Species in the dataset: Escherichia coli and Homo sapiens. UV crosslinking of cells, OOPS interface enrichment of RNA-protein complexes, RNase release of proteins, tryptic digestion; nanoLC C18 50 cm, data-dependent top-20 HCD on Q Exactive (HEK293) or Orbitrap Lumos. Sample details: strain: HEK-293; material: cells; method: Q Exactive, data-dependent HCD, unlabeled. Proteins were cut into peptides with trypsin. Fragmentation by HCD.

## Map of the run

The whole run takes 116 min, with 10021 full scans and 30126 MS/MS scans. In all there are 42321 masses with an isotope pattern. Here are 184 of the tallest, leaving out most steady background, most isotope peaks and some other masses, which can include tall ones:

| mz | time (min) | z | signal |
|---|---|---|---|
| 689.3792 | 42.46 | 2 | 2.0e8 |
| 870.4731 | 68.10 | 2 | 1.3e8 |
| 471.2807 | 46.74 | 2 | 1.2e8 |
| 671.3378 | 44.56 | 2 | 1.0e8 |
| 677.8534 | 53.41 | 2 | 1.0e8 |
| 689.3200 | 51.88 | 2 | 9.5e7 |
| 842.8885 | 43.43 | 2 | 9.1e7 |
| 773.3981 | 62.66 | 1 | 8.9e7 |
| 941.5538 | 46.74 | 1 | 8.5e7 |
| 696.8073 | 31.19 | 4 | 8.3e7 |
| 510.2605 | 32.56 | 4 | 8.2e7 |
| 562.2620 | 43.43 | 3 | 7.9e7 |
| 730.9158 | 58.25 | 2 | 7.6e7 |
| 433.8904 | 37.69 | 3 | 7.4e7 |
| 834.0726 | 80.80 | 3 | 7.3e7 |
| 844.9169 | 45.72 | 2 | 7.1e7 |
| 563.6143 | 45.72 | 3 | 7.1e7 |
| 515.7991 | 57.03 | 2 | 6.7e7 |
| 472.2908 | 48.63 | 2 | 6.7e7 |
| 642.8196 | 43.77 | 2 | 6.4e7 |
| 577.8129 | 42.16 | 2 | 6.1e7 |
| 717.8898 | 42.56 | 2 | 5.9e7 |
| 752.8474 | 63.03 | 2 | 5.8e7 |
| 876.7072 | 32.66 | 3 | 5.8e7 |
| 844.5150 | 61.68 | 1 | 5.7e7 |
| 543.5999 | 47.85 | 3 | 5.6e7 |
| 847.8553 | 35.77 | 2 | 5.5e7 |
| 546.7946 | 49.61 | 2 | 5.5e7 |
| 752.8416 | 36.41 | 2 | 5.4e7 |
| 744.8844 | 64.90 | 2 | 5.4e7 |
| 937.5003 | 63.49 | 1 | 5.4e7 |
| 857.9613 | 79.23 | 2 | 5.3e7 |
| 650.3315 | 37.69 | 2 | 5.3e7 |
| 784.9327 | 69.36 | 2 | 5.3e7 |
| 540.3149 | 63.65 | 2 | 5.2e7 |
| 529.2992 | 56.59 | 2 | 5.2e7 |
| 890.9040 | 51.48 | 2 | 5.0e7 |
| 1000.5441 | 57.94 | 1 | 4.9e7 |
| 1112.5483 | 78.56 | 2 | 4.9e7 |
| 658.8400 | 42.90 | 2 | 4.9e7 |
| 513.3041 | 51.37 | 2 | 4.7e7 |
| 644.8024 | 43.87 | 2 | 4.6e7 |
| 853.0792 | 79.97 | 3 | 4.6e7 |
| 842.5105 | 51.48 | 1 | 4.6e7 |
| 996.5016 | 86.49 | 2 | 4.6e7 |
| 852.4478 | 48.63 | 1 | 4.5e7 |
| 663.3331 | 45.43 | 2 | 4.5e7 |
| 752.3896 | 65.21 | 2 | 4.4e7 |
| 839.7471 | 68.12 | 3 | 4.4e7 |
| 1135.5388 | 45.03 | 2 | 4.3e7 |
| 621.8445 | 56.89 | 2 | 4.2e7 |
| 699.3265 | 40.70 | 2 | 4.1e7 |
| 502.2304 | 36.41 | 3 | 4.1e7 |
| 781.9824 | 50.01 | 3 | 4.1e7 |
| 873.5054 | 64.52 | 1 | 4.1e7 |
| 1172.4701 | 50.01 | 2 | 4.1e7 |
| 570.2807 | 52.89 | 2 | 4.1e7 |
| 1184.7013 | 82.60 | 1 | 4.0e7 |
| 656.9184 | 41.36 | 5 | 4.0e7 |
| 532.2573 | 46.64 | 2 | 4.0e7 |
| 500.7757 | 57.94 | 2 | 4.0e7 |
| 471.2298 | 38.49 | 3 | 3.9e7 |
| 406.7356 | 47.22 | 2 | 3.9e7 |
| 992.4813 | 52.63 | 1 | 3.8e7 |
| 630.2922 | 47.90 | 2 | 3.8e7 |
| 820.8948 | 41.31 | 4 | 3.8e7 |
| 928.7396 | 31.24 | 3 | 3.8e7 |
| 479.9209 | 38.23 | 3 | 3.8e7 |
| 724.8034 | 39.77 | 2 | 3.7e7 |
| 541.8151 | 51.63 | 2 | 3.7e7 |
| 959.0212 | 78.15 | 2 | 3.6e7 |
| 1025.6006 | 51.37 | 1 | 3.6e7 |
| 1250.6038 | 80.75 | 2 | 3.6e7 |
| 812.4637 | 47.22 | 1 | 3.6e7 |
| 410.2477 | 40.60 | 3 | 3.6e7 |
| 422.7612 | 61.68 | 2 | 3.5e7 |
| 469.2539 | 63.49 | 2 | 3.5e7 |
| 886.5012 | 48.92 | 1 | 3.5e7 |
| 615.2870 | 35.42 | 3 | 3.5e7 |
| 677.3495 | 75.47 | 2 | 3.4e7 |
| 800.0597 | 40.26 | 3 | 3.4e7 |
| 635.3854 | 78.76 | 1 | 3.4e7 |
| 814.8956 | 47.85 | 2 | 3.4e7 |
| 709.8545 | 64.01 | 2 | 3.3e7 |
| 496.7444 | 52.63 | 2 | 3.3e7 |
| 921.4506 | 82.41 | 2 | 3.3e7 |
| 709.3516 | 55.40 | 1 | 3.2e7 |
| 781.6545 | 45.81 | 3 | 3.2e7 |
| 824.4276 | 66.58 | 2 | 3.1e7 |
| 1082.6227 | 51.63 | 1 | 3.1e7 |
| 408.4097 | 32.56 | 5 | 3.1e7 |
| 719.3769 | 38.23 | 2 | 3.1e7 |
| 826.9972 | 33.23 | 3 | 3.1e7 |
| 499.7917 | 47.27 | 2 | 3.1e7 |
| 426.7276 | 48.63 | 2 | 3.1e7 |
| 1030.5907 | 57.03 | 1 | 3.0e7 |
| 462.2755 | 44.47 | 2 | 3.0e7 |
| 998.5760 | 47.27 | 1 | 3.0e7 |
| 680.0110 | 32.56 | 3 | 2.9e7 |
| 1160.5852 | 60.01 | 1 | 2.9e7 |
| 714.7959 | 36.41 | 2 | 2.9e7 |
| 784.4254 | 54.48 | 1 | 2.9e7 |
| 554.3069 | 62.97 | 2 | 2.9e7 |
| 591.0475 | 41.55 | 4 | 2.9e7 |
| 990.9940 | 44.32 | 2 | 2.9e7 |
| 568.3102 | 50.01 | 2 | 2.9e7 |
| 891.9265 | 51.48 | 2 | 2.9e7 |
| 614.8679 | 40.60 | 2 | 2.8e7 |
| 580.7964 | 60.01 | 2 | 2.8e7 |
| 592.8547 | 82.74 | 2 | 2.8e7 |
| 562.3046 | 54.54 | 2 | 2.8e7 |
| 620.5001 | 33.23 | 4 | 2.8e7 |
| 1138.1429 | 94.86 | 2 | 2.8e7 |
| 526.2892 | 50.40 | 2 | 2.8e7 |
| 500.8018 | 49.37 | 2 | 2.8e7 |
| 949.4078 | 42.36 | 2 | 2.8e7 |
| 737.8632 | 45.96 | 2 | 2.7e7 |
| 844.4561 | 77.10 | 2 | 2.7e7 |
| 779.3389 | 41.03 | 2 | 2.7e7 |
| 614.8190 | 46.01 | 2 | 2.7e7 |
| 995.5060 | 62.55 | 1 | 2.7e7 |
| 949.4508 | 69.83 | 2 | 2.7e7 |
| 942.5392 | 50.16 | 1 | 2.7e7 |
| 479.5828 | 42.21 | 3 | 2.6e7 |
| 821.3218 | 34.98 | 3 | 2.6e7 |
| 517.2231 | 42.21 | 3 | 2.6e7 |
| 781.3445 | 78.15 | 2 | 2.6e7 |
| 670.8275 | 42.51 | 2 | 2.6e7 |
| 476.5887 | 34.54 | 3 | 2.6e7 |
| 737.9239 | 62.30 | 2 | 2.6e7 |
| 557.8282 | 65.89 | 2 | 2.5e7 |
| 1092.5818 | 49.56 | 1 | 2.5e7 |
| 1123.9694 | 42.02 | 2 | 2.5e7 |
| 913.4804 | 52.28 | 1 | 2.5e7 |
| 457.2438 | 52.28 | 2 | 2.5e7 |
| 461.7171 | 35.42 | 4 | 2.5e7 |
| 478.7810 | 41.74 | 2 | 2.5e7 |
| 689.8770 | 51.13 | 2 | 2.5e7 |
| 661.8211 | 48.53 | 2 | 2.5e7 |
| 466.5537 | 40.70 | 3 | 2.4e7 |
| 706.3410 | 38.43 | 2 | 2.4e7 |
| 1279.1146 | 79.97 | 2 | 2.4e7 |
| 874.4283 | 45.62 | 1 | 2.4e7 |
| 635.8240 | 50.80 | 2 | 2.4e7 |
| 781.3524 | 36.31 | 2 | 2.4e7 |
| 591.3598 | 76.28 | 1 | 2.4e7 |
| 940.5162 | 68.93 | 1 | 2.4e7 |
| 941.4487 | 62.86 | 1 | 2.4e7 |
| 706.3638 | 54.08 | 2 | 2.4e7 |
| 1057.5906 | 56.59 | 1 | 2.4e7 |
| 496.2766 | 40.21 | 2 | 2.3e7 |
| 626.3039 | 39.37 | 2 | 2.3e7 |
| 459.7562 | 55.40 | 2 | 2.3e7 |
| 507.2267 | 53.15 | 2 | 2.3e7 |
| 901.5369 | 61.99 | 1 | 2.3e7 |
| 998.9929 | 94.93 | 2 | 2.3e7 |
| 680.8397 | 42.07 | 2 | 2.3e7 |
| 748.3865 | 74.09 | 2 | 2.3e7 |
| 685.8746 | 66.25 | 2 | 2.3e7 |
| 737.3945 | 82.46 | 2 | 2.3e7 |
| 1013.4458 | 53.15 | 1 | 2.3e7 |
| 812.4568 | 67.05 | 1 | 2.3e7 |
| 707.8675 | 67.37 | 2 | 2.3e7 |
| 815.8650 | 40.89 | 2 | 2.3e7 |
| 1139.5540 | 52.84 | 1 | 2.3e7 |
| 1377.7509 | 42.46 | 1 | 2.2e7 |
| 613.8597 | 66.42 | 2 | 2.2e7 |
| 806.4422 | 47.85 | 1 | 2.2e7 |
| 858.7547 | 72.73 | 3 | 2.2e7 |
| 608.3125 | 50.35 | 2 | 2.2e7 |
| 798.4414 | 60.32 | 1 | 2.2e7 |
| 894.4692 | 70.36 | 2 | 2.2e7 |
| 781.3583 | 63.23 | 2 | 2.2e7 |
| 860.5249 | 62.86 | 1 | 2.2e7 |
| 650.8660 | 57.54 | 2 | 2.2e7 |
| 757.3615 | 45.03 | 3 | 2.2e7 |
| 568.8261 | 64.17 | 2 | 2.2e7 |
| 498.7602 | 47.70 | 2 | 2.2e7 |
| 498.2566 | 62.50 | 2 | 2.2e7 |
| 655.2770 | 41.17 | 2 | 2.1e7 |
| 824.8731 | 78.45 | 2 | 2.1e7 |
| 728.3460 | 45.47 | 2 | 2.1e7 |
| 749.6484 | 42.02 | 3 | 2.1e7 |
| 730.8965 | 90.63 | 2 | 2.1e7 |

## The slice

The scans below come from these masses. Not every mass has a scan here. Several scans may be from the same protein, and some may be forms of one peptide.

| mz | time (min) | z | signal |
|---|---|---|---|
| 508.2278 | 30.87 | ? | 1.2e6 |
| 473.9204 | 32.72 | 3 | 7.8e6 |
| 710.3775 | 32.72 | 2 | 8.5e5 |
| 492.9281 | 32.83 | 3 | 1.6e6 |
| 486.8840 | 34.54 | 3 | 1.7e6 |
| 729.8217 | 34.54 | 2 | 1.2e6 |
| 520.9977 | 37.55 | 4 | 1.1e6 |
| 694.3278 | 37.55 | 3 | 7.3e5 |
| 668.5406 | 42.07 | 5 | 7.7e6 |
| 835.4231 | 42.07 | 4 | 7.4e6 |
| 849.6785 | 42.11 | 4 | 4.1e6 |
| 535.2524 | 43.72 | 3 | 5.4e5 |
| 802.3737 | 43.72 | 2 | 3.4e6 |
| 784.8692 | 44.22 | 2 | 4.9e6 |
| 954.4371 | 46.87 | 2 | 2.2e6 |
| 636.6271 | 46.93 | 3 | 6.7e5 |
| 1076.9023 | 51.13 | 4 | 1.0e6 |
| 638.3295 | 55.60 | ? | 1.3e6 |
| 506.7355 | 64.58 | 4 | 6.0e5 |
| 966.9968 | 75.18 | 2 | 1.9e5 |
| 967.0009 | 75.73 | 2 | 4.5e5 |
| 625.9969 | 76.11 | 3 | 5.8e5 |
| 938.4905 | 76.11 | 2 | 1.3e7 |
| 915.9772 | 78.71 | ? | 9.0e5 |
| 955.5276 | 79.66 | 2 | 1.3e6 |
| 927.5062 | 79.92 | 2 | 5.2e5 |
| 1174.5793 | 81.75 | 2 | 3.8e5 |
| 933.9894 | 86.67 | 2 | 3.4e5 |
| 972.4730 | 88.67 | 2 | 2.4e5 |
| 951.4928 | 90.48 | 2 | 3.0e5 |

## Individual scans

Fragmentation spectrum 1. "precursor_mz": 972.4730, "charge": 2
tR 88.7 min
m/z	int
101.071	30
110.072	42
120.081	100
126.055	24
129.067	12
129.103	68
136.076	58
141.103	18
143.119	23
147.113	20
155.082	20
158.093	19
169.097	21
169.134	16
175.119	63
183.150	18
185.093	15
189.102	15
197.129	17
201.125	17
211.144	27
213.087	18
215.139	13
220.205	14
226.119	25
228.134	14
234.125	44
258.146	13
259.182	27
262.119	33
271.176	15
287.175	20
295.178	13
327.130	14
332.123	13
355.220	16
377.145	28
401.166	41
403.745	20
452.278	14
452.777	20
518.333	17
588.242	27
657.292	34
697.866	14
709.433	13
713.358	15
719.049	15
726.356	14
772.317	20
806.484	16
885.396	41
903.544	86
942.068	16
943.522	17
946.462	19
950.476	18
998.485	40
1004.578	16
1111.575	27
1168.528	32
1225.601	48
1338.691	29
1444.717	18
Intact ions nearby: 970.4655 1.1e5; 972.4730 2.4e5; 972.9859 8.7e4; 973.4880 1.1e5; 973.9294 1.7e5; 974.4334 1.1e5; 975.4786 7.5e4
Matched peaks:
- y1 +R, 175.119
- y5, 657.292
- y6 +D, 772.317
- y7 +L, 885.396
- y8 +I, 998.485
- y9 +L, 1111.575
- y10 +N, 1225.601
- y11 +I, 1338.691
- b2 +[+57.0215]-GF, 262.119
- b3 +D, 377.145
- b8, 946.462
- y1-NH3, 158.093
- b5-H2O, 588.242
- a2, 234.125
- Q immonium, 101.071
- H immonium, 110.072
- F immonium, 120.081
Peptide call: [+57.0215]-GFDQTINLILDESHER (moderate)

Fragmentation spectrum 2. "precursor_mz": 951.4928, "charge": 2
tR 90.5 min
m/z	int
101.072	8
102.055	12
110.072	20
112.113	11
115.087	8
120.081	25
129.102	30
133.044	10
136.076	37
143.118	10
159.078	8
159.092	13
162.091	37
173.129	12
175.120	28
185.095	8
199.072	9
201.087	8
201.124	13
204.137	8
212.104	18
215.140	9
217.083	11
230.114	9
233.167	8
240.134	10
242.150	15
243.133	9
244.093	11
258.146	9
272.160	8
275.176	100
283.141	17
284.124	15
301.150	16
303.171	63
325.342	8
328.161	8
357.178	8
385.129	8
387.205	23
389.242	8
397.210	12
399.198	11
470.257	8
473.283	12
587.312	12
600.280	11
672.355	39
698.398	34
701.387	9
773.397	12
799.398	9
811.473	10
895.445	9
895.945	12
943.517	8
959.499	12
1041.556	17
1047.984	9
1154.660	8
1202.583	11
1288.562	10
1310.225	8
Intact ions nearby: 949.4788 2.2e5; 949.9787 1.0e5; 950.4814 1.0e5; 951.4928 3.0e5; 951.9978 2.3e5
Matched peaks:
- y3 +LEK, 389.242
- y6 +PAD, 672.355
- y7 +T, 773.397
- y9 +SV, 959.499
- y11 +NE, 1202.583
- b2 +[+26.0157]-LY, 303.171
- b4 +IG, 473.283
- b5 +N, 587.312
- y1-H2O, 129.102
- y2-H2O, 258.146
- a1, 112.113
- a2, 275.176
- internal PAD, 284.124
- internal LNE, 357.178
- internal PADL, 397.210
- internal GNLN, 399.198
- E immonium, 102.055
- Y immonium, 136.076
Peptide call: [+26.0157]-LYIGNLNESVTPADLEK (strong)

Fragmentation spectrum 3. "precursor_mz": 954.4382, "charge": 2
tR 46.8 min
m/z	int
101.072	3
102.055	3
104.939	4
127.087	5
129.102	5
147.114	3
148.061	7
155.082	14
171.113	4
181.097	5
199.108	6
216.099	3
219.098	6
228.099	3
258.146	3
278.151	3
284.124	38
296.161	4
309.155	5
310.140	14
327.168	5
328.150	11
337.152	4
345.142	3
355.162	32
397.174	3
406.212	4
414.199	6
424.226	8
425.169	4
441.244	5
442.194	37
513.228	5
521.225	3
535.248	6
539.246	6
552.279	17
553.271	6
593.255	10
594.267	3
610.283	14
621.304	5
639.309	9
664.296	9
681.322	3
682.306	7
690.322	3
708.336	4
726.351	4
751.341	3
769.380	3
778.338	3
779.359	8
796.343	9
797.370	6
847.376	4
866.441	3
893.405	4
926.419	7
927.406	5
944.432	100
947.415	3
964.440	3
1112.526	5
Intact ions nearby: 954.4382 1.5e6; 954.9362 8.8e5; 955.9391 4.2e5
Matched peaks:
- y1 +E, 148.061
- y2 +A, 219.098
- y5 +QSS, 521.225
- y8 +PTQ, 847.376
- y9 +P, 944.432
- y11 +PA, 1112.526
- b2 +[+26.0157]-AG, 155.082
- b3 +E, 284.124
- b4 +A, 355.162
- b7 +PTE, 682.306
- b8 +N, 796.343
- b9 +P, 893.405
- b10 +A, 964.440
- y9-H2O, 926.419
- y9-NH3, 927.406
- b4-H2O, 337.152
- b6-H2O, 535.248
- b7-H2O, 664.296
- b8-H2O, 778.338
- b10-NH3, 947.415
- a2, 127.087
- a4, 327.168
- internal PT-CO, 171.113
- internal PT-H2O, 181.097
- internal PT, 199.108
- internal QS, 216.099
- internal PPT-H2O, 278.151
- internal PPT, 296.161
- internal PTE-H2O, 310.140
- internal PTE, 328.150
- internal TEN, 345.142
- internal PTEN, 442.194
- internal PTENP, 539.246
- internal PPTQQ, 552.279
- internal PTENPA, 610.283
- internal PPTQQS, 639.309
- Q immonium, 101.072
- E immonium, 102.055
Peptide call: [+26.0157]-AGEAPTENPAPPTQQSSAE (strong)

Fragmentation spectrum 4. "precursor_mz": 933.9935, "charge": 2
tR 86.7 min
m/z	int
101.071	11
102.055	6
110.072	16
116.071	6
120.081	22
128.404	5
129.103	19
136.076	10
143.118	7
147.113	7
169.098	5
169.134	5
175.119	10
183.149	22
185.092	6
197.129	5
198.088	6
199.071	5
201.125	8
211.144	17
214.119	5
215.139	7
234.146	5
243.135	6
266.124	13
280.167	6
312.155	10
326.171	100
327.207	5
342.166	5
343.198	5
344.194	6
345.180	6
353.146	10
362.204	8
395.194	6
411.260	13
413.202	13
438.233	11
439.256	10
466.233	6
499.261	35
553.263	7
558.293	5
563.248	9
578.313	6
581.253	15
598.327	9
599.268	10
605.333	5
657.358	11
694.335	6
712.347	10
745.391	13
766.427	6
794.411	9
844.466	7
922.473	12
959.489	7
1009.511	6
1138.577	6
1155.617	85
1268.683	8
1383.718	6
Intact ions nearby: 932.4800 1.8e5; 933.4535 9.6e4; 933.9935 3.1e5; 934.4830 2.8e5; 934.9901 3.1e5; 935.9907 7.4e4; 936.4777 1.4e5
Matched peaks:
- y1 +K, 147.113
- y2 +S, 234.146
- y3 +Q, 362.204
- y4 +H, 499.261
- y5 +V, 598.327
- y6 +F, 745.391
- y7 +V, 844.466
- y8 +D, 959.489
- y10 +PV, 1155.617
- y10++, 578.313
- y11 +I, 1268.683
- y12 +D, 1383.718
- b6, 599.268
- b7 +I, 712.347
- y1-H2O, 129.103
- y3-H2O, 344.194
- y3-NH3, 345.180
- y10-NH3, 1138.577
- b4-H2O, 353.146
- b5-H2O, 466.233
- b6-H2O, 581.253
- b7-H2O, 694.335
- a1, 102.055
- internal PV-CO, 169.134
- internal PL-CO, 183.149
- internal SP, 185.092
- internal PV, 197.129
- internal PL, 211.144
- internal HQ, 266.124
- internal PVD, 312.155
- internal PLD, 326.171
- internal SPLD, 413.202
- internal PLDI, 439.256
- internal PVDVF, 558.293
- internal PVDVFV, 657.358
- Q immonium, 101.071
- H immonium, 110.072
- F immonium, 120.081
Peptide call: EGSPLDIPVDVFVHQSK (strong)

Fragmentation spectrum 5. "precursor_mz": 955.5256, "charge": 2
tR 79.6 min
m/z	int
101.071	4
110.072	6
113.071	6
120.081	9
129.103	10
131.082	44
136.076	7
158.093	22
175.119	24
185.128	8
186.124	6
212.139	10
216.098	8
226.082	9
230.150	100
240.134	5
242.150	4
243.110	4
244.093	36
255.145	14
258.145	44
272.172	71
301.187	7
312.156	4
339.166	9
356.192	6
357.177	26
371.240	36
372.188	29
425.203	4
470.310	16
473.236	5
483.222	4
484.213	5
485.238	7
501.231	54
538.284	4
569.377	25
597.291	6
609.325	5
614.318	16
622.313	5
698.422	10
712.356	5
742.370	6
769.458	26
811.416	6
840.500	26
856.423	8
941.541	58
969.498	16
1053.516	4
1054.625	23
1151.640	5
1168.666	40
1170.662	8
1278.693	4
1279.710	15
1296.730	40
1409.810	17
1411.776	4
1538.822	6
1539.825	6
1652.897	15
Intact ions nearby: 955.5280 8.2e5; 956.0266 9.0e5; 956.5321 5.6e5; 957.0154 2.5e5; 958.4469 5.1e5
Matched peaks:
- y1 +R, 175.119
- y2 +P, 272.172
- y3 +V, 371.240
- y4 +V, 470.310
- y5 +V, 569.377
- y6 +E, 698.422
- y7 +A, 769.458
- y8 +A, 840.500
- y9 +T, 941.541
- y10 +L, 1054.625
- y11 +N, 1168.666
- y12 +Q, 1296.730
- y13 +L, 1409.810
- y15 +NE, 1652.897
- b2 +[+57.0215]-TV, 258.145
- b3 +N, 372.188
- b4 +E, 501.231
- b5 +L, 614.318
- b6 +Q, 742.370
- b7 +N, 856.423
- b8 +L, 969.498
- y1-NH3, 158.093
- y2-NH3, 255.145
- y11-NH3, 1151.640
- y12-NH3, 1279.710
- b2-H2O, 240.134
- b4-H2O, 483.222
- b5-NH3, 597.291
- b9-NH3, 1053.516
- a1, 131.082
- a2, 230.150
- a4, 473.236
- internal NE-CO, 216.098
- internal NE-H2O, 226.082
- internal LQ, 242.150
- internal QN, 243.110
- internal NE, 244.093
- internal NEL-H2O, 339.166
- internal LQN, 356.192
- internal NEL, 357.177
- internal NELQ, 485.238
- Q immonium, 101.071
Peptide call: [+57.0215]-TVNELQNLTAAEVVVPR (very weak)

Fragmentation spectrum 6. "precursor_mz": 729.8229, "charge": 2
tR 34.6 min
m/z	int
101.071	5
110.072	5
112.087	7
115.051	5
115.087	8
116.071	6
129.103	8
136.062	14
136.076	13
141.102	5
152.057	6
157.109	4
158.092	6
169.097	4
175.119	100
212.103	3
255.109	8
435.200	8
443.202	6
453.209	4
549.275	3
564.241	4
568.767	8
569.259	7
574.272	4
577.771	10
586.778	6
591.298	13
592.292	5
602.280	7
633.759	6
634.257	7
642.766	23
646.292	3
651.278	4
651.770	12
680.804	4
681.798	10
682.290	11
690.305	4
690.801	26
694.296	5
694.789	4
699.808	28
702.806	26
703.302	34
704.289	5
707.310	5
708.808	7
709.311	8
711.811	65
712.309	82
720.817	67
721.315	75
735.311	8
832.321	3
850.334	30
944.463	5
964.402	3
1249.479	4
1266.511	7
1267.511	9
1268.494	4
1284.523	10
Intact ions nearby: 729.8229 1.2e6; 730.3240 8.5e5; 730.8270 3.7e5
Matched peaks:
- y1 +R, 175.119
- y3 +YD, 453.209
- y8++, 586.778
- b2 +GG, 115.051
- b5 +GDR, 443.202
- b7 +YE, 735.311
- b8 +D, 850.334
- b11 +RYD, 1284.523
- b11++, 642.766
- y1-H2O, 157.109
- y1-NH3, 158.092
- y3-H2O, 435.200
- y4-H2O, 591.298
- y4-NH3, 592.292
- y5-NH3, 707.310
- y8-H2O++, 577.771
- b8-H2O, 832.321
- b11-H2O, 1266.511
- b11-NH3, 1267.511
- b11-H2O++, 633.759
- b11-NH3++, 634.257
- prec-H2O++, 720.817
- prec-NH3++, 721.315
- internal DRYE, 564.241
- R-NH3 immonium, 112.087
- Y immonium, 136.076
Peptide call: GGGDRYEDRYDR (very strong)

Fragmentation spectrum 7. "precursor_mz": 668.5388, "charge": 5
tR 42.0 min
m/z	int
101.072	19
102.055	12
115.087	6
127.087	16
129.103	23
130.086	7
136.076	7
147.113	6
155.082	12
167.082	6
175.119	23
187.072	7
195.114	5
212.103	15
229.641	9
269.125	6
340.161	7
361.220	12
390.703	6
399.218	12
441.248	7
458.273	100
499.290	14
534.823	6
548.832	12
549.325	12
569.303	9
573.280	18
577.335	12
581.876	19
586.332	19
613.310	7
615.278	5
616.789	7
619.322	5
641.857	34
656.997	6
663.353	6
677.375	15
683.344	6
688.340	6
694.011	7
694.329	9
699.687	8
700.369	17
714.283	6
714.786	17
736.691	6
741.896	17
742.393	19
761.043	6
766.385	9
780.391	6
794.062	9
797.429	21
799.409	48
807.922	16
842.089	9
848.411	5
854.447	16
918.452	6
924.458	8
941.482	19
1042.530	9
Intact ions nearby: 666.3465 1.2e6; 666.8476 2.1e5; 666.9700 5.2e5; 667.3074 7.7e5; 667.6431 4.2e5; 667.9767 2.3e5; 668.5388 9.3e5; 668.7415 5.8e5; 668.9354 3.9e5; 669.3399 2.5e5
Matched peaks:
- y1 +R, 175.119
- y3 +SV, 361.220
- y4 +P, 458.273
- y4++, 229.641
- y5 +Q, 586.332
- y6 +N, 700.369
- y7 +P, 797.429
- y7++, 399.218
- y8 +G, 854.447
- y9 +S, 941.482
- y10 +T, 1042.530
- b2 +GP, 155.082
- b10++, 499.290
- b12++ +VG, 577.335
- b13++ +E, 641.857
- b14++ +A, 677.375
- b15++ +E, 741.896
- b16++ +D, 799.409
- b19+++ +KEN, 656.997
- b20+++ +Q, 699.687
- y4-NH3, 441.248
- y5-NH3, 569.303
- y6-NH3, 683.344
- y7-NH3++, 390.703
- y9-NH3, 924.458
- a2, 127.087
- internal GE, 187.072
- internal PP, 195.114
- internal PN, 212.103
- internal GPN, 269.125
- internal PNQ, 340.161
- Q immonium, 101.072
- E immonium, 102.055
- b15++ iso1, 742.393
Peptide call: GPPRPRPAPAVGEAEDKENQQATSGPNQPSVR with an M+1 precursor (weak); GPPRPRPAPAVGEAEDKEN[+0.9840]QQATSGPNQPSVR (very weak)

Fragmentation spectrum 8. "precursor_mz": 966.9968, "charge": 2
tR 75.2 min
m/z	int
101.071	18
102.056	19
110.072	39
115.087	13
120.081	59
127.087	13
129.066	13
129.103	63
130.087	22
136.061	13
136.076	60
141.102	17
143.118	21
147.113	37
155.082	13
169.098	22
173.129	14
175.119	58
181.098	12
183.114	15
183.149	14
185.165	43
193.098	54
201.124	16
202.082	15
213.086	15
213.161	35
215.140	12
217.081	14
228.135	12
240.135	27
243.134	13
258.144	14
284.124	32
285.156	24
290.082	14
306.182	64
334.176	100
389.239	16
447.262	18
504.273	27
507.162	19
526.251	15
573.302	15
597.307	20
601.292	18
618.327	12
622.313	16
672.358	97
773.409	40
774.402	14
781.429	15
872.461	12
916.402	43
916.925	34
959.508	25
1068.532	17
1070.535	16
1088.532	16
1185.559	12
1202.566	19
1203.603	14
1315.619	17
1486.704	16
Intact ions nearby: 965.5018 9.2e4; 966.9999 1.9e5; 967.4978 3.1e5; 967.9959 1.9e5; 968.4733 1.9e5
Compared with scan 2, the neutral mass is about 31.01 Da heavier. Shared peaks include that scan's y3, y6, y7, y9 and y11. Moved by the same mass: that scan's b2 to 334.176, b5 to 618.327.
Matched peaks:
- y1 +K, 147.113
- y3 +LE, 389.239
- y6 +PAD, 672.358
- y7 +T, 773.409
- y8 +V, 872.461
- y9 +S, 959.508
- y10 +E, 1088.532
- y11 +N, 1202.566
- b2 +[+57.0215]-LY, 334.176
- b3 +I, 447.262
- b4 +G, 504.273
- b5 +N, 618.327
- y1-H2O, 129.103
- y1-NH3, 130.087
- y2-H2O, 258.144
- y10-H2O, 1070.535
- y11-NH3, 1185.559
- b5-NH3, 601.292
- a1, 143.118
- a2, 306.182
- internal PAD, 284.124
- internal IGN, 285.156
- internal PADLE, 526.251
- E immonium, 102.056
- Y immonium, 136.076
Peptide call: [+57.0215]-LYIGNLNESVTPADLEK (moderate)

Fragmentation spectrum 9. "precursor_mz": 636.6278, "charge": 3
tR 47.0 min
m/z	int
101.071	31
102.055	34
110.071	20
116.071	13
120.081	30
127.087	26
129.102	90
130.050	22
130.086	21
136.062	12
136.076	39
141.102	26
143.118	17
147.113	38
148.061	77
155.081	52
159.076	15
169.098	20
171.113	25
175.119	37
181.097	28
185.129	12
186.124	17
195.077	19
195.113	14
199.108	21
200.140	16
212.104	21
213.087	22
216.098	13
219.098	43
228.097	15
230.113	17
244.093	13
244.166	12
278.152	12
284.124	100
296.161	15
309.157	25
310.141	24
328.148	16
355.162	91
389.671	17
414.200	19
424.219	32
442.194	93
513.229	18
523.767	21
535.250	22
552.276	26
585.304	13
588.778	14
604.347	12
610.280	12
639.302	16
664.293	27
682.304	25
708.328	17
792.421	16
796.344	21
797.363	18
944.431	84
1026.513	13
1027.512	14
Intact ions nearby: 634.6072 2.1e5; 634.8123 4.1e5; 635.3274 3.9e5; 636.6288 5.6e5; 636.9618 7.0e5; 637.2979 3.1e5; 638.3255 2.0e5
Matched peaks:
- y1 +E, 148.061
- y2 +A, 219.098
- y9, 944.431
- b2 +[+26.0157]-AG, 155.081
- b3 +E, 284.124
- b4 +A, 355.162
- b7 +PTE, 682.304
- b8 +N, 796.344
- y1-H2O, 130.050
- b6-H2O, 535.250
- b7-H2O, 664.293
- a2, 127.087
- internal PPT-H2O, 278.152
- internal PPT, 296.161
- internal PTE-H2O, 310.141
- internal PTE, 328.148
- internal PPTQ, 424.219
- internal PTEN, 442.194
- internal PPTQQ, 552.276
- internal PTENPA, 610.280
- Q immonium, 101.071
- E immonium, 102.055
Peptide call: [+26.0157]-AGEAPTENPAPPTQQSSAE (weak)

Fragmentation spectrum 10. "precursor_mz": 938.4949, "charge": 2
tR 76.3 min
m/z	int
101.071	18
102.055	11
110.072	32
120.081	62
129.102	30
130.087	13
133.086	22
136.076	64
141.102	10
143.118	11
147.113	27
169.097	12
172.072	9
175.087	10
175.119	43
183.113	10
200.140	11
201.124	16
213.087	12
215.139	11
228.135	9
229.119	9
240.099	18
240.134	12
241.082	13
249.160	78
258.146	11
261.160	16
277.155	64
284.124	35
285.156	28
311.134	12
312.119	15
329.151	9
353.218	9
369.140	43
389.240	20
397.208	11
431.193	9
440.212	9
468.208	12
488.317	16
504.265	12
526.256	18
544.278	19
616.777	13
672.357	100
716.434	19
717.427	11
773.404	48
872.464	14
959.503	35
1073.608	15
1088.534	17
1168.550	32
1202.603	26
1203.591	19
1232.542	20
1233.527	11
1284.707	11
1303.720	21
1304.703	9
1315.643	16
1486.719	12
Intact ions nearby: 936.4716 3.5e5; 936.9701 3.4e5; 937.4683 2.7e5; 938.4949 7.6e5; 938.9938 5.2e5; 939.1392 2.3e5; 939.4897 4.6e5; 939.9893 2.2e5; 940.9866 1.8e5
Relative to scan 2, the neutral mass is about 26.00 Da lighter. Recurring here: scan 2's y3, y6, y7, y9 and y11.
Matched peaks:
- y1 +K, 147.113
- y3 +LE, 389.240
- y4 +D, 504.265
- y6 +PA, 672.357
- y7 +T, 773.404
- y8 +V, 872.464
- y9 +S, 959.503
- y10 +E, 1088.534
- y11 +N, 1202.603
- b2 +LY, 277.155
- y1-H2O, 129.102
- y1-NH3, 130.087
- y2-H2O, 258.146
- b5-NH3, 544.278
- a2, 249.160
- internal PA-CO, 141.102
- internal PA, 169.097
- internal GN, 172.072
- internal VT-H2O, 183.113
- internal NL-CO, 200.140
- internal VT, 201.124
- internal NL, 228.135
- internal DL, 229.119
- internal PAD, 284.124
- internal IGN, 285.156
- internal PADL, 397.208
- E immonium, 102.055
- Y immonium, 136.076
Peptide call: LYIGNLNESVTPADLEK (very strong)

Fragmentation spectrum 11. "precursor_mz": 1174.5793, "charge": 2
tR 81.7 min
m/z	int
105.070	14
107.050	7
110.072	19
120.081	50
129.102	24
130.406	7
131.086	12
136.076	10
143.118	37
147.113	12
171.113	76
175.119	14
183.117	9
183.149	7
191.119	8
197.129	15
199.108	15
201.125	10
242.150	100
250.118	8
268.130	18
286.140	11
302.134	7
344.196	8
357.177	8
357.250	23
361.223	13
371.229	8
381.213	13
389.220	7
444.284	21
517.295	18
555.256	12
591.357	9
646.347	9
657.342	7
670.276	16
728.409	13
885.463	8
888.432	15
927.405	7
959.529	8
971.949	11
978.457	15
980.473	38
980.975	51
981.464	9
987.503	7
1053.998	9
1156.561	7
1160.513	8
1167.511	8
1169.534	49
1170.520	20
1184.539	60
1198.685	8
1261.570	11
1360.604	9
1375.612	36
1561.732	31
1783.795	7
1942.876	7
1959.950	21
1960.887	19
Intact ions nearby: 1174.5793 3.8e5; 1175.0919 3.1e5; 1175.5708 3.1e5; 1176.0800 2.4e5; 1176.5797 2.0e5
Matched peaks:
- y1 +K, 147.113
- y3 +PL, 357.250
- y4 +S, 444.284
- y5 +F, 591.357
- y6 +H, 728.409
- y7 +C[+57.0215], 888.432
- y8 +V, 987.503
- y10 +NC[+57.0215], 1261.570
- y11 +N, 1375.612
- y13 +SV, 1561.732
- y17, 1959.950
- y17++, 980.473
- y18++ +F, 1053.998
- b2 +GI, 171.113
- b3 +A, 242.150
- b4 +F, 389.220
- y1-H2O, 129.102
- y17-NH3, 1942.876
- y17-NH3++, 971.949
- a2, 143.118
- a4, 361.223
- internal PT, 199.108
- internal SI, 201.125
- internal PTS-H2O, 268.130
- internal PTS, 286.140
- H immonium, 110.072
- F immonium, 120.081
- y17++ iso1, 980.975
Peptide call: GIAFPTSISVNNC[+57.0215]VC[+57.0215]HFSPLK (very strong)

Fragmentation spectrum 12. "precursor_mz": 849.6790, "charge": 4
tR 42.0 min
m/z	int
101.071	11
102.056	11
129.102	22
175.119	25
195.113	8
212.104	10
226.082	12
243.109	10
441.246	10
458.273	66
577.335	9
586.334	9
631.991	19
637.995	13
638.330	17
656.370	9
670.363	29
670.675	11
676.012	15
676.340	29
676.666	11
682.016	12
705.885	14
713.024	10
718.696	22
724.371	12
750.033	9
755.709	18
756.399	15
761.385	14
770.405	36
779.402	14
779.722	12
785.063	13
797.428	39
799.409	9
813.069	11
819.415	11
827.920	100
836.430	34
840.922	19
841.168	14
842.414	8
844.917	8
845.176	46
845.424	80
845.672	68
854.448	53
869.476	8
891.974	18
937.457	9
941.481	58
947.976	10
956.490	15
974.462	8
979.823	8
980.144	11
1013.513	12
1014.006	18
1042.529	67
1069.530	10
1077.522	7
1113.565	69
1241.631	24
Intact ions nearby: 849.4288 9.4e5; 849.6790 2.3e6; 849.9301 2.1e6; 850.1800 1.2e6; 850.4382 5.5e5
Matched peaks:
- y1 +R, 175.119
- y4 +PSV, 458.273
- y5 +Q, 586.334
- y7 +PN, 797.428
- y8 +G, 854.448
- y9 +S, 941.481
- y10 +T, 1042.529
- y11 +A, 1113.565
- y12 +Q, 1241.631
- b12++, 577.335
- b16++, 799.409
- b18+++ +K[+58.0055]E, 638.330
- b19++ +N, 1014.006
- b19+++, 676.340
- b27+++, 937.457
- b28+++ +Q, 980.144
- y4-NH3, 441.246
- y8-H2O, 836.430
- b18-H2O++, 947.976
- b20-NH3++, 1069.530
- prec-H2O++++, 845.176
- prec-NH3++++, 845.424
- internal PP, 195.113
- internal PN, 212.104
- internal NQ, 243.109
- Q immonium, 101.071
- E immonium, 102.056
- prec-NH3++++ iso1, 845.672
Peptide call: GPPRPRPAPAVGEAEDK[+58.0055]ENQQATSGPNQPSVR (very weak)

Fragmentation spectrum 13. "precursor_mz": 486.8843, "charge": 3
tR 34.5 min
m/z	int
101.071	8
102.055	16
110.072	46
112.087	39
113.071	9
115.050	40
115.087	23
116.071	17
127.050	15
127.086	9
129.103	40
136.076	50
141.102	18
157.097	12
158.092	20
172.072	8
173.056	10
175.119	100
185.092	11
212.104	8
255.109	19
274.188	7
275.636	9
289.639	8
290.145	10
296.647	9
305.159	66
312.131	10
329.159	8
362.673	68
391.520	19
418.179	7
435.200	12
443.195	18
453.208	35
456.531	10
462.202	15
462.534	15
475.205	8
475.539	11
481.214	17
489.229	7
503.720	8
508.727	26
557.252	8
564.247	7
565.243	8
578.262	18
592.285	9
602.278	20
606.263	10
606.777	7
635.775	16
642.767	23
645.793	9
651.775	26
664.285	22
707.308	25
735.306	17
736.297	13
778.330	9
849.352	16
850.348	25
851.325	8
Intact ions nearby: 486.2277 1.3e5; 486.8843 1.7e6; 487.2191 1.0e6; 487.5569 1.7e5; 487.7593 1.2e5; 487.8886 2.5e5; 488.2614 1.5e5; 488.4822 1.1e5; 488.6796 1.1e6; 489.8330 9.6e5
The same neutral mass as scan 6, in a different charge state and at about the same time. The peaks in common include scan 6's b2, b5, b7, b11++, y1 and y3.
Matched peaks:
- y1 +R, 175.119
- y2 +D, 290.145
- y3 +Y, 453.208
- y4++ +R, 305.159
- y5++ +D, 362.673
- y7++ +YE, 508.727
- b2 +GG, 115.050
- b3 +G, 172.072
- b5 +DR, 443.195
- b6 +Y, 606.263
- b7 +E, 735.306
- b9++ +DR, 503.720
- b11++ +YD, 642.767
- y1-NH3, 158.092
- y3-H2O, 435.200
- y4-NH3, 592.285
- y4-NH3++, 296.647
- y5-NH3, 707.308
- y8-NH3++, 578.262
- y9-NH3++, 635.775
- y10-NH3++, 664.285
- prec-NH3+++, 481.214
- internal GD, 173.056
- internal GDR, 329.159
- E immonium, 102.055
- R-NH3 immonium, 112.087
- Y immonium, 136.076
Peptide call: GGGDRYEDRYDR (very strong)

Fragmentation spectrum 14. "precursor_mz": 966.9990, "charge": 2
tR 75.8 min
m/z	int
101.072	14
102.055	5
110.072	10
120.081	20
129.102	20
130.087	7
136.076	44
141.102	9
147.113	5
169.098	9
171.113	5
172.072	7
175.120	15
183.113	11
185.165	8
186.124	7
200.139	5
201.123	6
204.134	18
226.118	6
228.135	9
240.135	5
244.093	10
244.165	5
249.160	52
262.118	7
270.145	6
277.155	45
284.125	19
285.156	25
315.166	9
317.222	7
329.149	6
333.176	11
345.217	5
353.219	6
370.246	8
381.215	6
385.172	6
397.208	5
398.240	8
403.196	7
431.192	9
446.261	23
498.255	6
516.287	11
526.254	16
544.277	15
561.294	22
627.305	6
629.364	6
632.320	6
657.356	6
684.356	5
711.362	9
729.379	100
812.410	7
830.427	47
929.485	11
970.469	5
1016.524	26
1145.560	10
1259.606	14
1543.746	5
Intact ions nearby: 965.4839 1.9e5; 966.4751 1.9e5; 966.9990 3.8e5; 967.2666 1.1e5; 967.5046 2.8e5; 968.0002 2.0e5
Relative to scan 10, this peptide measures about 57.01 Da heavier. Shared peaks include scan 10's b2 and y1. Shifted by that mass: that scan's y6 to 729.379, y7 to 830.427, y8 to 929.485, y9 to 1016.524, y10 to 1145.560.
Matched peaks:
- y1 +K, 147.113
- y2 +E[+57.0215], 333.176
- y3 +L, 446.261
- y5 +AD, 632.320
- y6 +P, 729.379
- y7 +T, 830.427
- y8 +V, 929.485
- y9 +S, 1016.524
- y10 +E, 1145.560
- y11 +N, 1259.606
- y14 +GNL, 1543.746
- b2 +LY, 277.155
- b5 +IGN, 561.294
- y1-H2O, 129.102
- y1-NH3, 130.087
- y2-H2O, 315.166
- y6-H2O, 711.362
- y7-H2O, 812.410
- b5-NH3, 544.277
- b6-NH3, 657.356
- a2, 249.160
- internal PA-CO, 141.102
- internal PA, 169.098
- internal IG, 171.113
- internal GN, 172.072
- internal VT-H2O, 183.113
- internal NL-CO, 200.139
- internal VT, 201.123
- internal NL, 228.135
- internal NE, 244.093
- internal TPA, 270.145
- internal PAD, 284.125
- internal IGN, 285.156
- internal TPAD, 385.172
- internal PADL, 397.208
- internal IGNL, 398.240
- E immonium, 102.055
- Y immonium, 136.076
Peptide call: LYIGNLNESVTPADLE[+57.0215]K (moderate); LYIGNLNESVTPADLEK[+57.0215] (very weak)

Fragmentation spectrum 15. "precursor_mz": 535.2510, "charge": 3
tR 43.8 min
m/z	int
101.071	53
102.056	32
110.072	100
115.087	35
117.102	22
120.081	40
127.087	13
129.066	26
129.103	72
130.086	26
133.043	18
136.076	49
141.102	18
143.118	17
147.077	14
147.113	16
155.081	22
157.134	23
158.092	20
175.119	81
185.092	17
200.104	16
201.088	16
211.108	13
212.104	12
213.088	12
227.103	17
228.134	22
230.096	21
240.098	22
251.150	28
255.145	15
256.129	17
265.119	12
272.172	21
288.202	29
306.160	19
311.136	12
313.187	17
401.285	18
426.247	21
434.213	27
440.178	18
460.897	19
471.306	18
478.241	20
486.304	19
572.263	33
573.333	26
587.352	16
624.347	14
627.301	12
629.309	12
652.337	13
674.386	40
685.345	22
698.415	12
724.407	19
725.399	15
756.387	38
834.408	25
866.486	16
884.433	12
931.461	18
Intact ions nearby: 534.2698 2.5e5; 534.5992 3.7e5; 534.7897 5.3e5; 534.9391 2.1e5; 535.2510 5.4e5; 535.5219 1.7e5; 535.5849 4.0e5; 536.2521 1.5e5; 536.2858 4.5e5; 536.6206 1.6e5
Matched peaks:
- y1 +R, 175.119
- y2 +P, 272.172
- y4 +TL, 486.304
- y5 +S, 573.333
- y6 +T, 674.386
- y7 +C[+57.0215], 834.408
- y8 +P, 931.461
- y1-NH3, 158.092
- y2-NH3, 255.145
- y11-H2O++, 629.309
- b2-H2O, 240.098
- b3-H2O, 311.136
- b4-H2O, 440.178
- a1, 101.071
- E immonium, 102.056
- C(cam) immonium, 133.043
Peptide call: QEAESQPC[+57.0215]TSTLPR (very strong)

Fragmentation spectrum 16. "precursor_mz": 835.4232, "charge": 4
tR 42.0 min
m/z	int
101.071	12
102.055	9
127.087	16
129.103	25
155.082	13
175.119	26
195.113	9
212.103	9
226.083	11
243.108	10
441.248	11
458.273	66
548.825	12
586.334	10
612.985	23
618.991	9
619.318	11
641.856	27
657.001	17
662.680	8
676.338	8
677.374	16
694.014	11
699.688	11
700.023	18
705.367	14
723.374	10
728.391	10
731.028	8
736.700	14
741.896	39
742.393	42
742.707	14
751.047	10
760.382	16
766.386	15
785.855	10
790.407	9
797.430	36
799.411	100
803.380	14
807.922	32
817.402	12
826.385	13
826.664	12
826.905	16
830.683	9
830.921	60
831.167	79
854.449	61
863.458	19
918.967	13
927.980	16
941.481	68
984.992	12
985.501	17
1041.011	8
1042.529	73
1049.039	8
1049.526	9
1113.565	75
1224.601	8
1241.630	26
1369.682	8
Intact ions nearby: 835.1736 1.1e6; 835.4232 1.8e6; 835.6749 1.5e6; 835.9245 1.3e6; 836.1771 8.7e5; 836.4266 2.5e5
Matched peaks:
- y1 +R, 175.119
- y4 +PSV, 458.273
- y5 +Q, 586.334
- y7 +PN, 797.430
- y8 +G, 854.449
- y9 +S, 941.481
- y10 +T, 1042.529
- y11 +A, 1113.565
- y12 +Q, 1241.630
- y13 +Q, 1369.682
- b2 +GP, 155.082
- b11++, 548.825
- b13++ +GE, 641.856
- b14++ +A, 677.374
- b15++ +E, 741.896
- b16++ +D, 799.411
- b17++ +K, 863.458
- b18++ +E, 927.980
- b18+++, 618.991
- b19++ +N, 984.992
- b19+++, 657.001
- b20++ +Q, 1049.039
- b20+++, 699.688
- y4-NH3, 441.248
- y12-NH3, 1224.601
- y13-H2O++, 676.338
- b16-H2O++, 790.407
- b18-H2O++, 918.967
- a2, 127.087
- prec-NH3++++, 830.921
- internal PP, 195.113
- internal PN, 212.103
- internal NQ, 243.108
- Q immonium, 101.071
- E immonium, 102.055
- b20+++ iso1, 700.023
- b15++ iso1, 742.393
- prec-NH3++++ iso1, 831.167
- b19++ iso1, 985.501
Peptide call: GPPRPRPAPAVGEAEDKENQQATSGPNQPSVR with an M+1 precursor (moderate); GPPRPRPAPAVGEAEDKEN[+0.9840]QQATSGPNQPSVR (very weak)

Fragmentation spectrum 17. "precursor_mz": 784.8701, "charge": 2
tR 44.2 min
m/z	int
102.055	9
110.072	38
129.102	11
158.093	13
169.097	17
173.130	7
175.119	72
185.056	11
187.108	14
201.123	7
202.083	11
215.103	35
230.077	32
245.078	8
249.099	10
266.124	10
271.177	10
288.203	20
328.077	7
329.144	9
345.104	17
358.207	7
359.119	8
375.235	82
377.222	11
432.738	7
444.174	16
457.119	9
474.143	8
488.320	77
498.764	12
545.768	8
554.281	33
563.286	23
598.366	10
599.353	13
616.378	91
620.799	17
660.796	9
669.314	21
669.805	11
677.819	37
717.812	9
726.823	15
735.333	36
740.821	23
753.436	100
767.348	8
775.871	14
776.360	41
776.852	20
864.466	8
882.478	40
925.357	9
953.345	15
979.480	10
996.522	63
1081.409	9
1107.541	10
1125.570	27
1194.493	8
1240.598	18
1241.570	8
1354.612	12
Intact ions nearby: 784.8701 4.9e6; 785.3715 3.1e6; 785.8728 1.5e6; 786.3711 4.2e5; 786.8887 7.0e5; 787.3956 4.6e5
Matched peaks:
- y1 +R, 175.119
- y2 +L, 288.203
- y3 +S, 375.235
- y4 +L, 488.320
- y5 +Q, 616.378
- y6 +H, 753.436
- y6++, 377.222
- y7 +E, 882.478
- y8 +N, 996.522
- y8++, 498.764
- y9 +E, 1125.570
- y9++, 563.286
- y10 +D, 1240.598
- y10++, 620.799
- y11++ +N, 677.819
- y12++ +D, 735.333
- b2 +VD, 215.103
- b3 +N, 329.144
- b4 +D, 444.174
- b9, 1081.409
- b10 +L, 1194.493
- y1-NH3, 158.093
- y2-NH3, 271.177
- y3-NH3, 358.207
- y5-H2O, 598.366
- y5-NH3, 599.353
- y7-H2O, 864.466
- y7-H2O++, 432.738
- y9-H2O++, 554.281
- y11-NH3++, 669.314
- y12-NH3++, 726.823
- a2, 187.108
- prec-NH3++, 776.360
- internal LS-CO, 173.130
- internal LS, 201.123
- internal DN-CO, 202.083
- internal DN, 230.077
- internal DE, 245.078
- internal HQ, 266.124
- internal DND, 345.104
- internal NDE, 359.119
- E immonium, 102.055
- H immonium, 110.072
Peptide call: VDNDENEHQLSLR (very strong)

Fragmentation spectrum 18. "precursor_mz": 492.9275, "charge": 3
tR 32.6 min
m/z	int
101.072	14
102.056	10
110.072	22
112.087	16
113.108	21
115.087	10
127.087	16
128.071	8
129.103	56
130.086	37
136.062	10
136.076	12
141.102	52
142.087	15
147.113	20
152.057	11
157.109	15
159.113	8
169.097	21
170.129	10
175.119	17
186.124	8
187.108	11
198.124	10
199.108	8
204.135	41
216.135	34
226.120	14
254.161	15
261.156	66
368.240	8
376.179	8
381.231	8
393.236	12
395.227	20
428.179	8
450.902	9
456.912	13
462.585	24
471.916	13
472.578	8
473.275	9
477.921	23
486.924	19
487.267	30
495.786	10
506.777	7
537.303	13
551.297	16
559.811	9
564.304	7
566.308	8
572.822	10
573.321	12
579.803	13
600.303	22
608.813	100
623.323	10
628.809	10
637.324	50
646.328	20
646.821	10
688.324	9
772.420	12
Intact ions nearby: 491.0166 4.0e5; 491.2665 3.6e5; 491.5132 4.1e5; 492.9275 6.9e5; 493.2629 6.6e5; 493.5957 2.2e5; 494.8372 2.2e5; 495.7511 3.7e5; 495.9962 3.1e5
Matched peaks:
- y1 +K, 147.113
- y2 +G, 204.135
- y3 +D[+57.0215], 376.179
- y6 +PSQ, 688.324
- b2 +RP, 254.161
- b7++, 395.227
- b9++ +PS, 487.267
- b10++ +Q, 551.297
- b11++ +D[+57.0215], 637.324
- y1-H2O, 129.103
- y1-NH3, 130.086
- y2-H2O, 186.124
- y2-NH3, 187.108
- b3-NH3, 393.236
- b7-NH3, 772.420
- b11-NH3++, 628.809
- prec-H2O+++, 486.924
- Q immonium, 101.072
- R-NH3 immonium, 112.087
Peptide call: RPRPPNAPSQD[+57.0215]GK (moderate); RPRPPNAPSQDGK[+57.0215] (very weak)

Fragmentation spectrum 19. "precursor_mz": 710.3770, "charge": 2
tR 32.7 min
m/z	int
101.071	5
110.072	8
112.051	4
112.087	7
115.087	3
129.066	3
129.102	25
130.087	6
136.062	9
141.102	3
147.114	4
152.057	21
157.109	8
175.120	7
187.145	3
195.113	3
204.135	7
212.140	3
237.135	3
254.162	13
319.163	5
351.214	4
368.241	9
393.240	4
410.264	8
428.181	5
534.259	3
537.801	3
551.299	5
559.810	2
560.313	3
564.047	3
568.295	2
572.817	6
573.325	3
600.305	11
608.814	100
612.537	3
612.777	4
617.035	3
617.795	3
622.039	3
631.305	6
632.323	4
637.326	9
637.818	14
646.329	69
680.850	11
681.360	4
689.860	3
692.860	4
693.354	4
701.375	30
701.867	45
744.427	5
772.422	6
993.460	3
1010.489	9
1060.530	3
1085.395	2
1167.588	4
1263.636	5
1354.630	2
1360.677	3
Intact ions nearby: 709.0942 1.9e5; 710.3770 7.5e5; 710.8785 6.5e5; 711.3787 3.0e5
Matched peaks:
- y1 +K, 147.114
- y2 +G, 204.135
- y3 +D, 319.163
- y5 +SQ, 534.259
- y6 +P, 631.305
- y10, 1010.489
- y12 +PR, 1263.636
- y12++, 632.323
- b2 +RP, 254.162
- b3 +R, 410.264
- b10++, 551.299
- b11++ +D, 608.814
- b12++ +G, 637.326
- y1-H2O, 129.102
- y1-NH3, 130.087
- y10-NH3, 993.460
- b2-NH3, 237.135
- b3-NH3, 393.240
- b7-NH3, 772.422
- b11-NH3++, 600.305
- prec-H2O++, 701.375
- prec-NH3++, 701.867
- internal PP, 195.113
- internal PRP, 351.214
- internal PSQD, 428.181
- Q immonium, 101.071
- R-NH3 immonium, 112.087
Peptide call: RPRPPNAPSQDGK (very strong)

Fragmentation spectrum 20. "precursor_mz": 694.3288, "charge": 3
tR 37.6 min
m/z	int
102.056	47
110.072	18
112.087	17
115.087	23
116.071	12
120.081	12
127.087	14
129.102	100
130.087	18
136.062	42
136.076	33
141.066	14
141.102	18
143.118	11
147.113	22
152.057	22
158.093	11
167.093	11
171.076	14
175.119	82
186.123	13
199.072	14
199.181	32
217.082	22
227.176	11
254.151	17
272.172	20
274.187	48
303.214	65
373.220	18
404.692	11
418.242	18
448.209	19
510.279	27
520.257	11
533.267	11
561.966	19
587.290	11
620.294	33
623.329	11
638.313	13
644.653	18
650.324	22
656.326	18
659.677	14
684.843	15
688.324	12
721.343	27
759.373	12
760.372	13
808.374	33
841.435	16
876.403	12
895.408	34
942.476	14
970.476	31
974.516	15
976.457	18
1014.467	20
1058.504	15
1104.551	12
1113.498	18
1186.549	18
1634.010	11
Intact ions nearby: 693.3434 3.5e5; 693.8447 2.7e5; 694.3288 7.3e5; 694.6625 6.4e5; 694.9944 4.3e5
Matched peaks:
- y1 +R, 175.119
- y2 +K, 303.214
- y3 +D, 418.242
- y4 +D, 533.267
- y5 +S, 620.294
- y6 +T, 721.343
- y7 +S, 808.374
- y7++, 404.692
- y8 +S, 895.408
- y8++, 448.209
- b2 +LL, 227.176
- b7, 841.435
- b8 +E, 970.476
- b10 +SE, 1186.549
- y1-NH3, 158.093
- b9-H2O++, 520.257
- a2, 199.181
- prec-H2O+++, 688.324
- E immonium, 102.056
- R-NH3 immonium, 112.087
Peptide call: LLAREEEESESSTSDDKR (very strong)

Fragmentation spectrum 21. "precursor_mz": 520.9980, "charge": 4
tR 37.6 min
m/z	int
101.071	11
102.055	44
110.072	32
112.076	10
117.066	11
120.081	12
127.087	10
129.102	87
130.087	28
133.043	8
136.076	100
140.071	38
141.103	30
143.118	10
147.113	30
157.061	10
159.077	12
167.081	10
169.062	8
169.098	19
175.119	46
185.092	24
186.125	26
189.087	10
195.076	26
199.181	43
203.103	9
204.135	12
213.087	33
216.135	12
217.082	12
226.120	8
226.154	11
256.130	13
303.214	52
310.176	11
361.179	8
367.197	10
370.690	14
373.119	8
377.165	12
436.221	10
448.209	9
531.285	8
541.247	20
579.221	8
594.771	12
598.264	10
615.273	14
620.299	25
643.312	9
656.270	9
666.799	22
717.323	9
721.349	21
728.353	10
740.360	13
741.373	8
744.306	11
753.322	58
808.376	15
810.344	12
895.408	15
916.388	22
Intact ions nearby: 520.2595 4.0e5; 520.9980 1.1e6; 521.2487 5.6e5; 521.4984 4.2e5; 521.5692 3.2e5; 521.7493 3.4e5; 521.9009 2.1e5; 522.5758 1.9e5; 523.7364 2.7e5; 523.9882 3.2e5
The same neutral mass as scan 20, in a different charge state and at about the same time. The peaks in common include that scan's y1, y2, y5, y6, y7, y8 and y8++.
Matched peaks:
- y1 +R, 175.119
- y2 +K, 303.214
- y5 +SDD, 620.299
- y6 +T, 721.349
- y6++, 361.179
- y7 +S, 808.376
- y8 +S, 895.408
- y8++, 448.209
- a2, 199.181
- E immonium, 102.055
Peptide call: LLAREEEESESSTSDDKR (strong)

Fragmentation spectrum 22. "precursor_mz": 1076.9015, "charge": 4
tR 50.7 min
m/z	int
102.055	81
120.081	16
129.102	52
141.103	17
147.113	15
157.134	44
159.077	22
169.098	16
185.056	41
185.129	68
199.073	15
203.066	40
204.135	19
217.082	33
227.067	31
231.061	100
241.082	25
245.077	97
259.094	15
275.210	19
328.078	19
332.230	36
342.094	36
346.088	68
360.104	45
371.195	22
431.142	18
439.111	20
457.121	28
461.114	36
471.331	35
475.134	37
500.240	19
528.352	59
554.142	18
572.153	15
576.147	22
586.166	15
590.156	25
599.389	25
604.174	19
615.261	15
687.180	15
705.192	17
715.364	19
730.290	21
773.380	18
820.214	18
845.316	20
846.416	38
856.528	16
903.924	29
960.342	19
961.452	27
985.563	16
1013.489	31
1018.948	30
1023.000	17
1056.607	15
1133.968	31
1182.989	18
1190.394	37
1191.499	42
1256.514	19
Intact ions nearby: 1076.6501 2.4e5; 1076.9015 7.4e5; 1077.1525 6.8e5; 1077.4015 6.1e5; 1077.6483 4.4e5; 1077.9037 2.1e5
Matched peaks:
- y1 +K, 147.113
- y2 +K, 275.210
- y4 +PV, 471.331
- y13++, 773.380
- y21++, 1256.514
- b2 +LA, 185.129
- b4 +AD, 371.195
- b5 +E, 500.240
- b6 +D, 615.261
- b7 +D, 730.290
- b8 +D, 845.316
- b9 +D, 960.342
- b11 +DD, 1190.394
- y1-H2O, 129.102
- y20-H2O++, 1182.989
- a2, 157.134
- internal DED-H2O, 342.094
- internal DDD, 346.088
- internal DED, 360.104
- internal ADED, 431.142
- internal DDDD, 461.114
- internal DEDD, 475.134
- E immonium, 102.055
- F immonium, 120.081
Peptide call: LAADEDDDDDDEEDDDEDDDDDDFDDEEAEEK[+58.0055]APVKK (very weak)

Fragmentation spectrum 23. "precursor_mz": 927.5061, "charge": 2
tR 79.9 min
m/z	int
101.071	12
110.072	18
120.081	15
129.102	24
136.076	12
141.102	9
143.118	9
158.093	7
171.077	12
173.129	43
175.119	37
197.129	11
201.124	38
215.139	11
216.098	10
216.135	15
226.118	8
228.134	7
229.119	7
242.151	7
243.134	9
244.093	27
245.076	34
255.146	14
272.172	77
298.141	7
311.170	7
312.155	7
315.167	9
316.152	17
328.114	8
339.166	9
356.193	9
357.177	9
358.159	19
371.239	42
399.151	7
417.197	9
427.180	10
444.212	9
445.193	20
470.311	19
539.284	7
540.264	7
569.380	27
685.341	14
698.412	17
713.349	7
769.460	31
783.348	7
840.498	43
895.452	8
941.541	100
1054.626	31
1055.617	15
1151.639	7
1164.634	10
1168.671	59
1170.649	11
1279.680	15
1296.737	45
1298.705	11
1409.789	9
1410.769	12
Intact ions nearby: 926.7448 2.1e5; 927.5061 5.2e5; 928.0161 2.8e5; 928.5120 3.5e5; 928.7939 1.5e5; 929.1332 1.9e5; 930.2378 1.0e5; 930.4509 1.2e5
Matched peaks:
- y1 +R, 175.119
- y2 +P, 272.172
- y3 +V, 371.239
- y4 +V, 470.311
- y5 +V, 569.380
- y6 +E, 698.412
- y7 +A, 769.460
- y8 +A, 840.498
- y9 +T, 941.541
- y10 +L, 1054.626
- y11 +N, 1168.671
- y12 +Q, 1296.737
- y13 +L, 1409.789
- b2 +TV, 201.124
- b3 +N[+0.9840], 316.152
- b4 +E, 445.193
- y1-NH3, 158.093
- y2-NH3, 255.146
- y11-NH3, 1151.639
- y12-NH3, 1279.680
- b3-H2O, 298.141
- b4-H2O, 427.180
- b5-H2O, 540.264
- b7-NH3, 783.348
- b8-H2O, 895.452
- a2, 173.129
- a4, 417.197
- internal VP, 197.129
- internal LT, 215.139
- internal NL, 228.134
- internal EV, 229.119
- internal LQ, 242.151
- internal EL, 243.134
- internal N[+0.9840]E, 245.076
- internal LQN, 356.193
- internal N[+0.9840]EL, 358.159
- Q immonium, 101.071
Peptide call: TVN[+0.9840]ELQNLTAAEVVVPR (strong)

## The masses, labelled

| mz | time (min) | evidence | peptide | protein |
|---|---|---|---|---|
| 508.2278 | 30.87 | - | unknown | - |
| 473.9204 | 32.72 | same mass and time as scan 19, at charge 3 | RPRPPNAPSQDGK | YBX3 |
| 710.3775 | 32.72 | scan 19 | RPRPPNAPSQDGK | YBX3 |
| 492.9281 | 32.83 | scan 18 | RPRPPNAPSQD[+57.0215]GK (uncertain) | YBX3, if the peptide is right |
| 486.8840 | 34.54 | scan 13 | GGGDRYEDRYDR | EIF4B |
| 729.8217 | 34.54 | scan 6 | GGGDRYEDRYDR | EIF4B |
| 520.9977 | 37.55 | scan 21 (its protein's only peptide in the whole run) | LLAREEEESESSTSDDKR | MTERF4 (rests on one peptide) |
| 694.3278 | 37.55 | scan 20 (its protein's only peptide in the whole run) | LLAREEEESESSTSDDKR | MTERF4 (rests on one peptide) |
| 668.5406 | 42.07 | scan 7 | GPPRPRPAPAVGEAEDKENQQATSGPNQPSVR with an M+1 precursor (uncertain) | YBX3, if the peptide is right |
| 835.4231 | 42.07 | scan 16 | GPPRPRPAPAVGEAEDKENQQATSGPNQPSVR with an M+1 precursor (uncertain) | YBX3 |
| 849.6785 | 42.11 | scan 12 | GPPRPRPAPAVGEAEDK[+58.0055]ENQQATSGPNQPSVR (only a guess) | YBX3, if the peptide is right |
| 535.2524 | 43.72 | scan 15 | QEAESQPC[+57.0215]TSTLPR | LIN28B |
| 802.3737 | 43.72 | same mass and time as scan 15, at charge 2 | QEAESQPC[+57.0215]TSTLPR | LIN28B |
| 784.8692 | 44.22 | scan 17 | VDNDENEHQLSLR | NPM1 |
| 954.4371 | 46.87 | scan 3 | [+26.0157]-AGEAPTENPAPPTQQSSAE | YBX3 |
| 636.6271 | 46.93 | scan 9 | [+26.0157]-AGEAPTENPAPPTQQSSAE (only a guess) | YBX3, if the peptide is right |
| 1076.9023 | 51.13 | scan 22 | LAADEDDDDDDEEDDDEDDDDDDFDDEEAEEK[+58.0055]APVKK (only a guess) | NPM1, if the peptide is right |
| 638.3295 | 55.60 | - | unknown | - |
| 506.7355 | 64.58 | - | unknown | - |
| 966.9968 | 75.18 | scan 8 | [+57.0215]-LYIGNLNESVTPADLEK (uncertain) | IGF2BP1, if the peptide is right |
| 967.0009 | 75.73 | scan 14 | LYIGNLNESVTPADLE[+57.0215]K (uncertain) | IGF2BP1, if the peptide is right |
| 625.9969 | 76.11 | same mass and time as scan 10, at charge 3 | LYIGNLNESVTPADLEK | IGF2BP1 |
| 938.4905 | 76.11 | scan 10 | LYIGNLNESVTPADLEK | IGF2BP1 |
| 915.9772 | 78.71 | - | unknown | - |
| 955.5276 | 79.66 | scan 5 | [+57.0215]-TVNELQNLTAAEVVVPR (only a guess) | IGF2BP1, if the peptide is right |
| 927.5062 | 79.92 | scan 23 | TVN[+0.9840]ELQNLTAAEVVVPR | IGF2BP1 |
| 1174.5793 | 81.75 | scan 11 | GIAFPTSISVNNC[+57.0215]VC[+57.0215]HFSPLK | PA2G4 |
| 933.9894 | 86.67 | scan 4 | EGSPLDIPVDVFVHQSK | LIN28B |
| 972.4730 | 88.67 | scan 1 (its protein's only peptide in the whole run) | [+57.0215]-GFDQTINLILDESHER (uncertain) | LSM8, if the peptide is right (rests on one peptide) |
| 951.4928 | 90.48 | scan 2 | [+26.0157]-LYIGNLNESVTPADLEK | IGF2BP1 |

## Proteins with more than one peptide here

- Scans 2, 10 and 23: 2 peptides of Insulin-like growth factor 2 mRNA-binding protein 1 (IGF2BP1, Q9NZI8, Homo sapiens). These scans cover residues 4-20 and 509-525 of its 577 residues. Scans 5, 8 and 14 may belong here too.
- Scans 3, 16 and 19: 3 peptides of Y-box-binding protein 3 (YBX3, P16989, Homo sapiens). These scans cover residues 295-326, 338-350 and 354-372 of its 372 residues. Scans 7, 9, 12 and 18 may belong here too.
- Scans 4 and 15: 2 peptides of Protein lin-28 homolog B (LIN28B, Q6ZN17, Homo sapiens). These scans cover residues 52-68 and 180-193 of its 250 residues.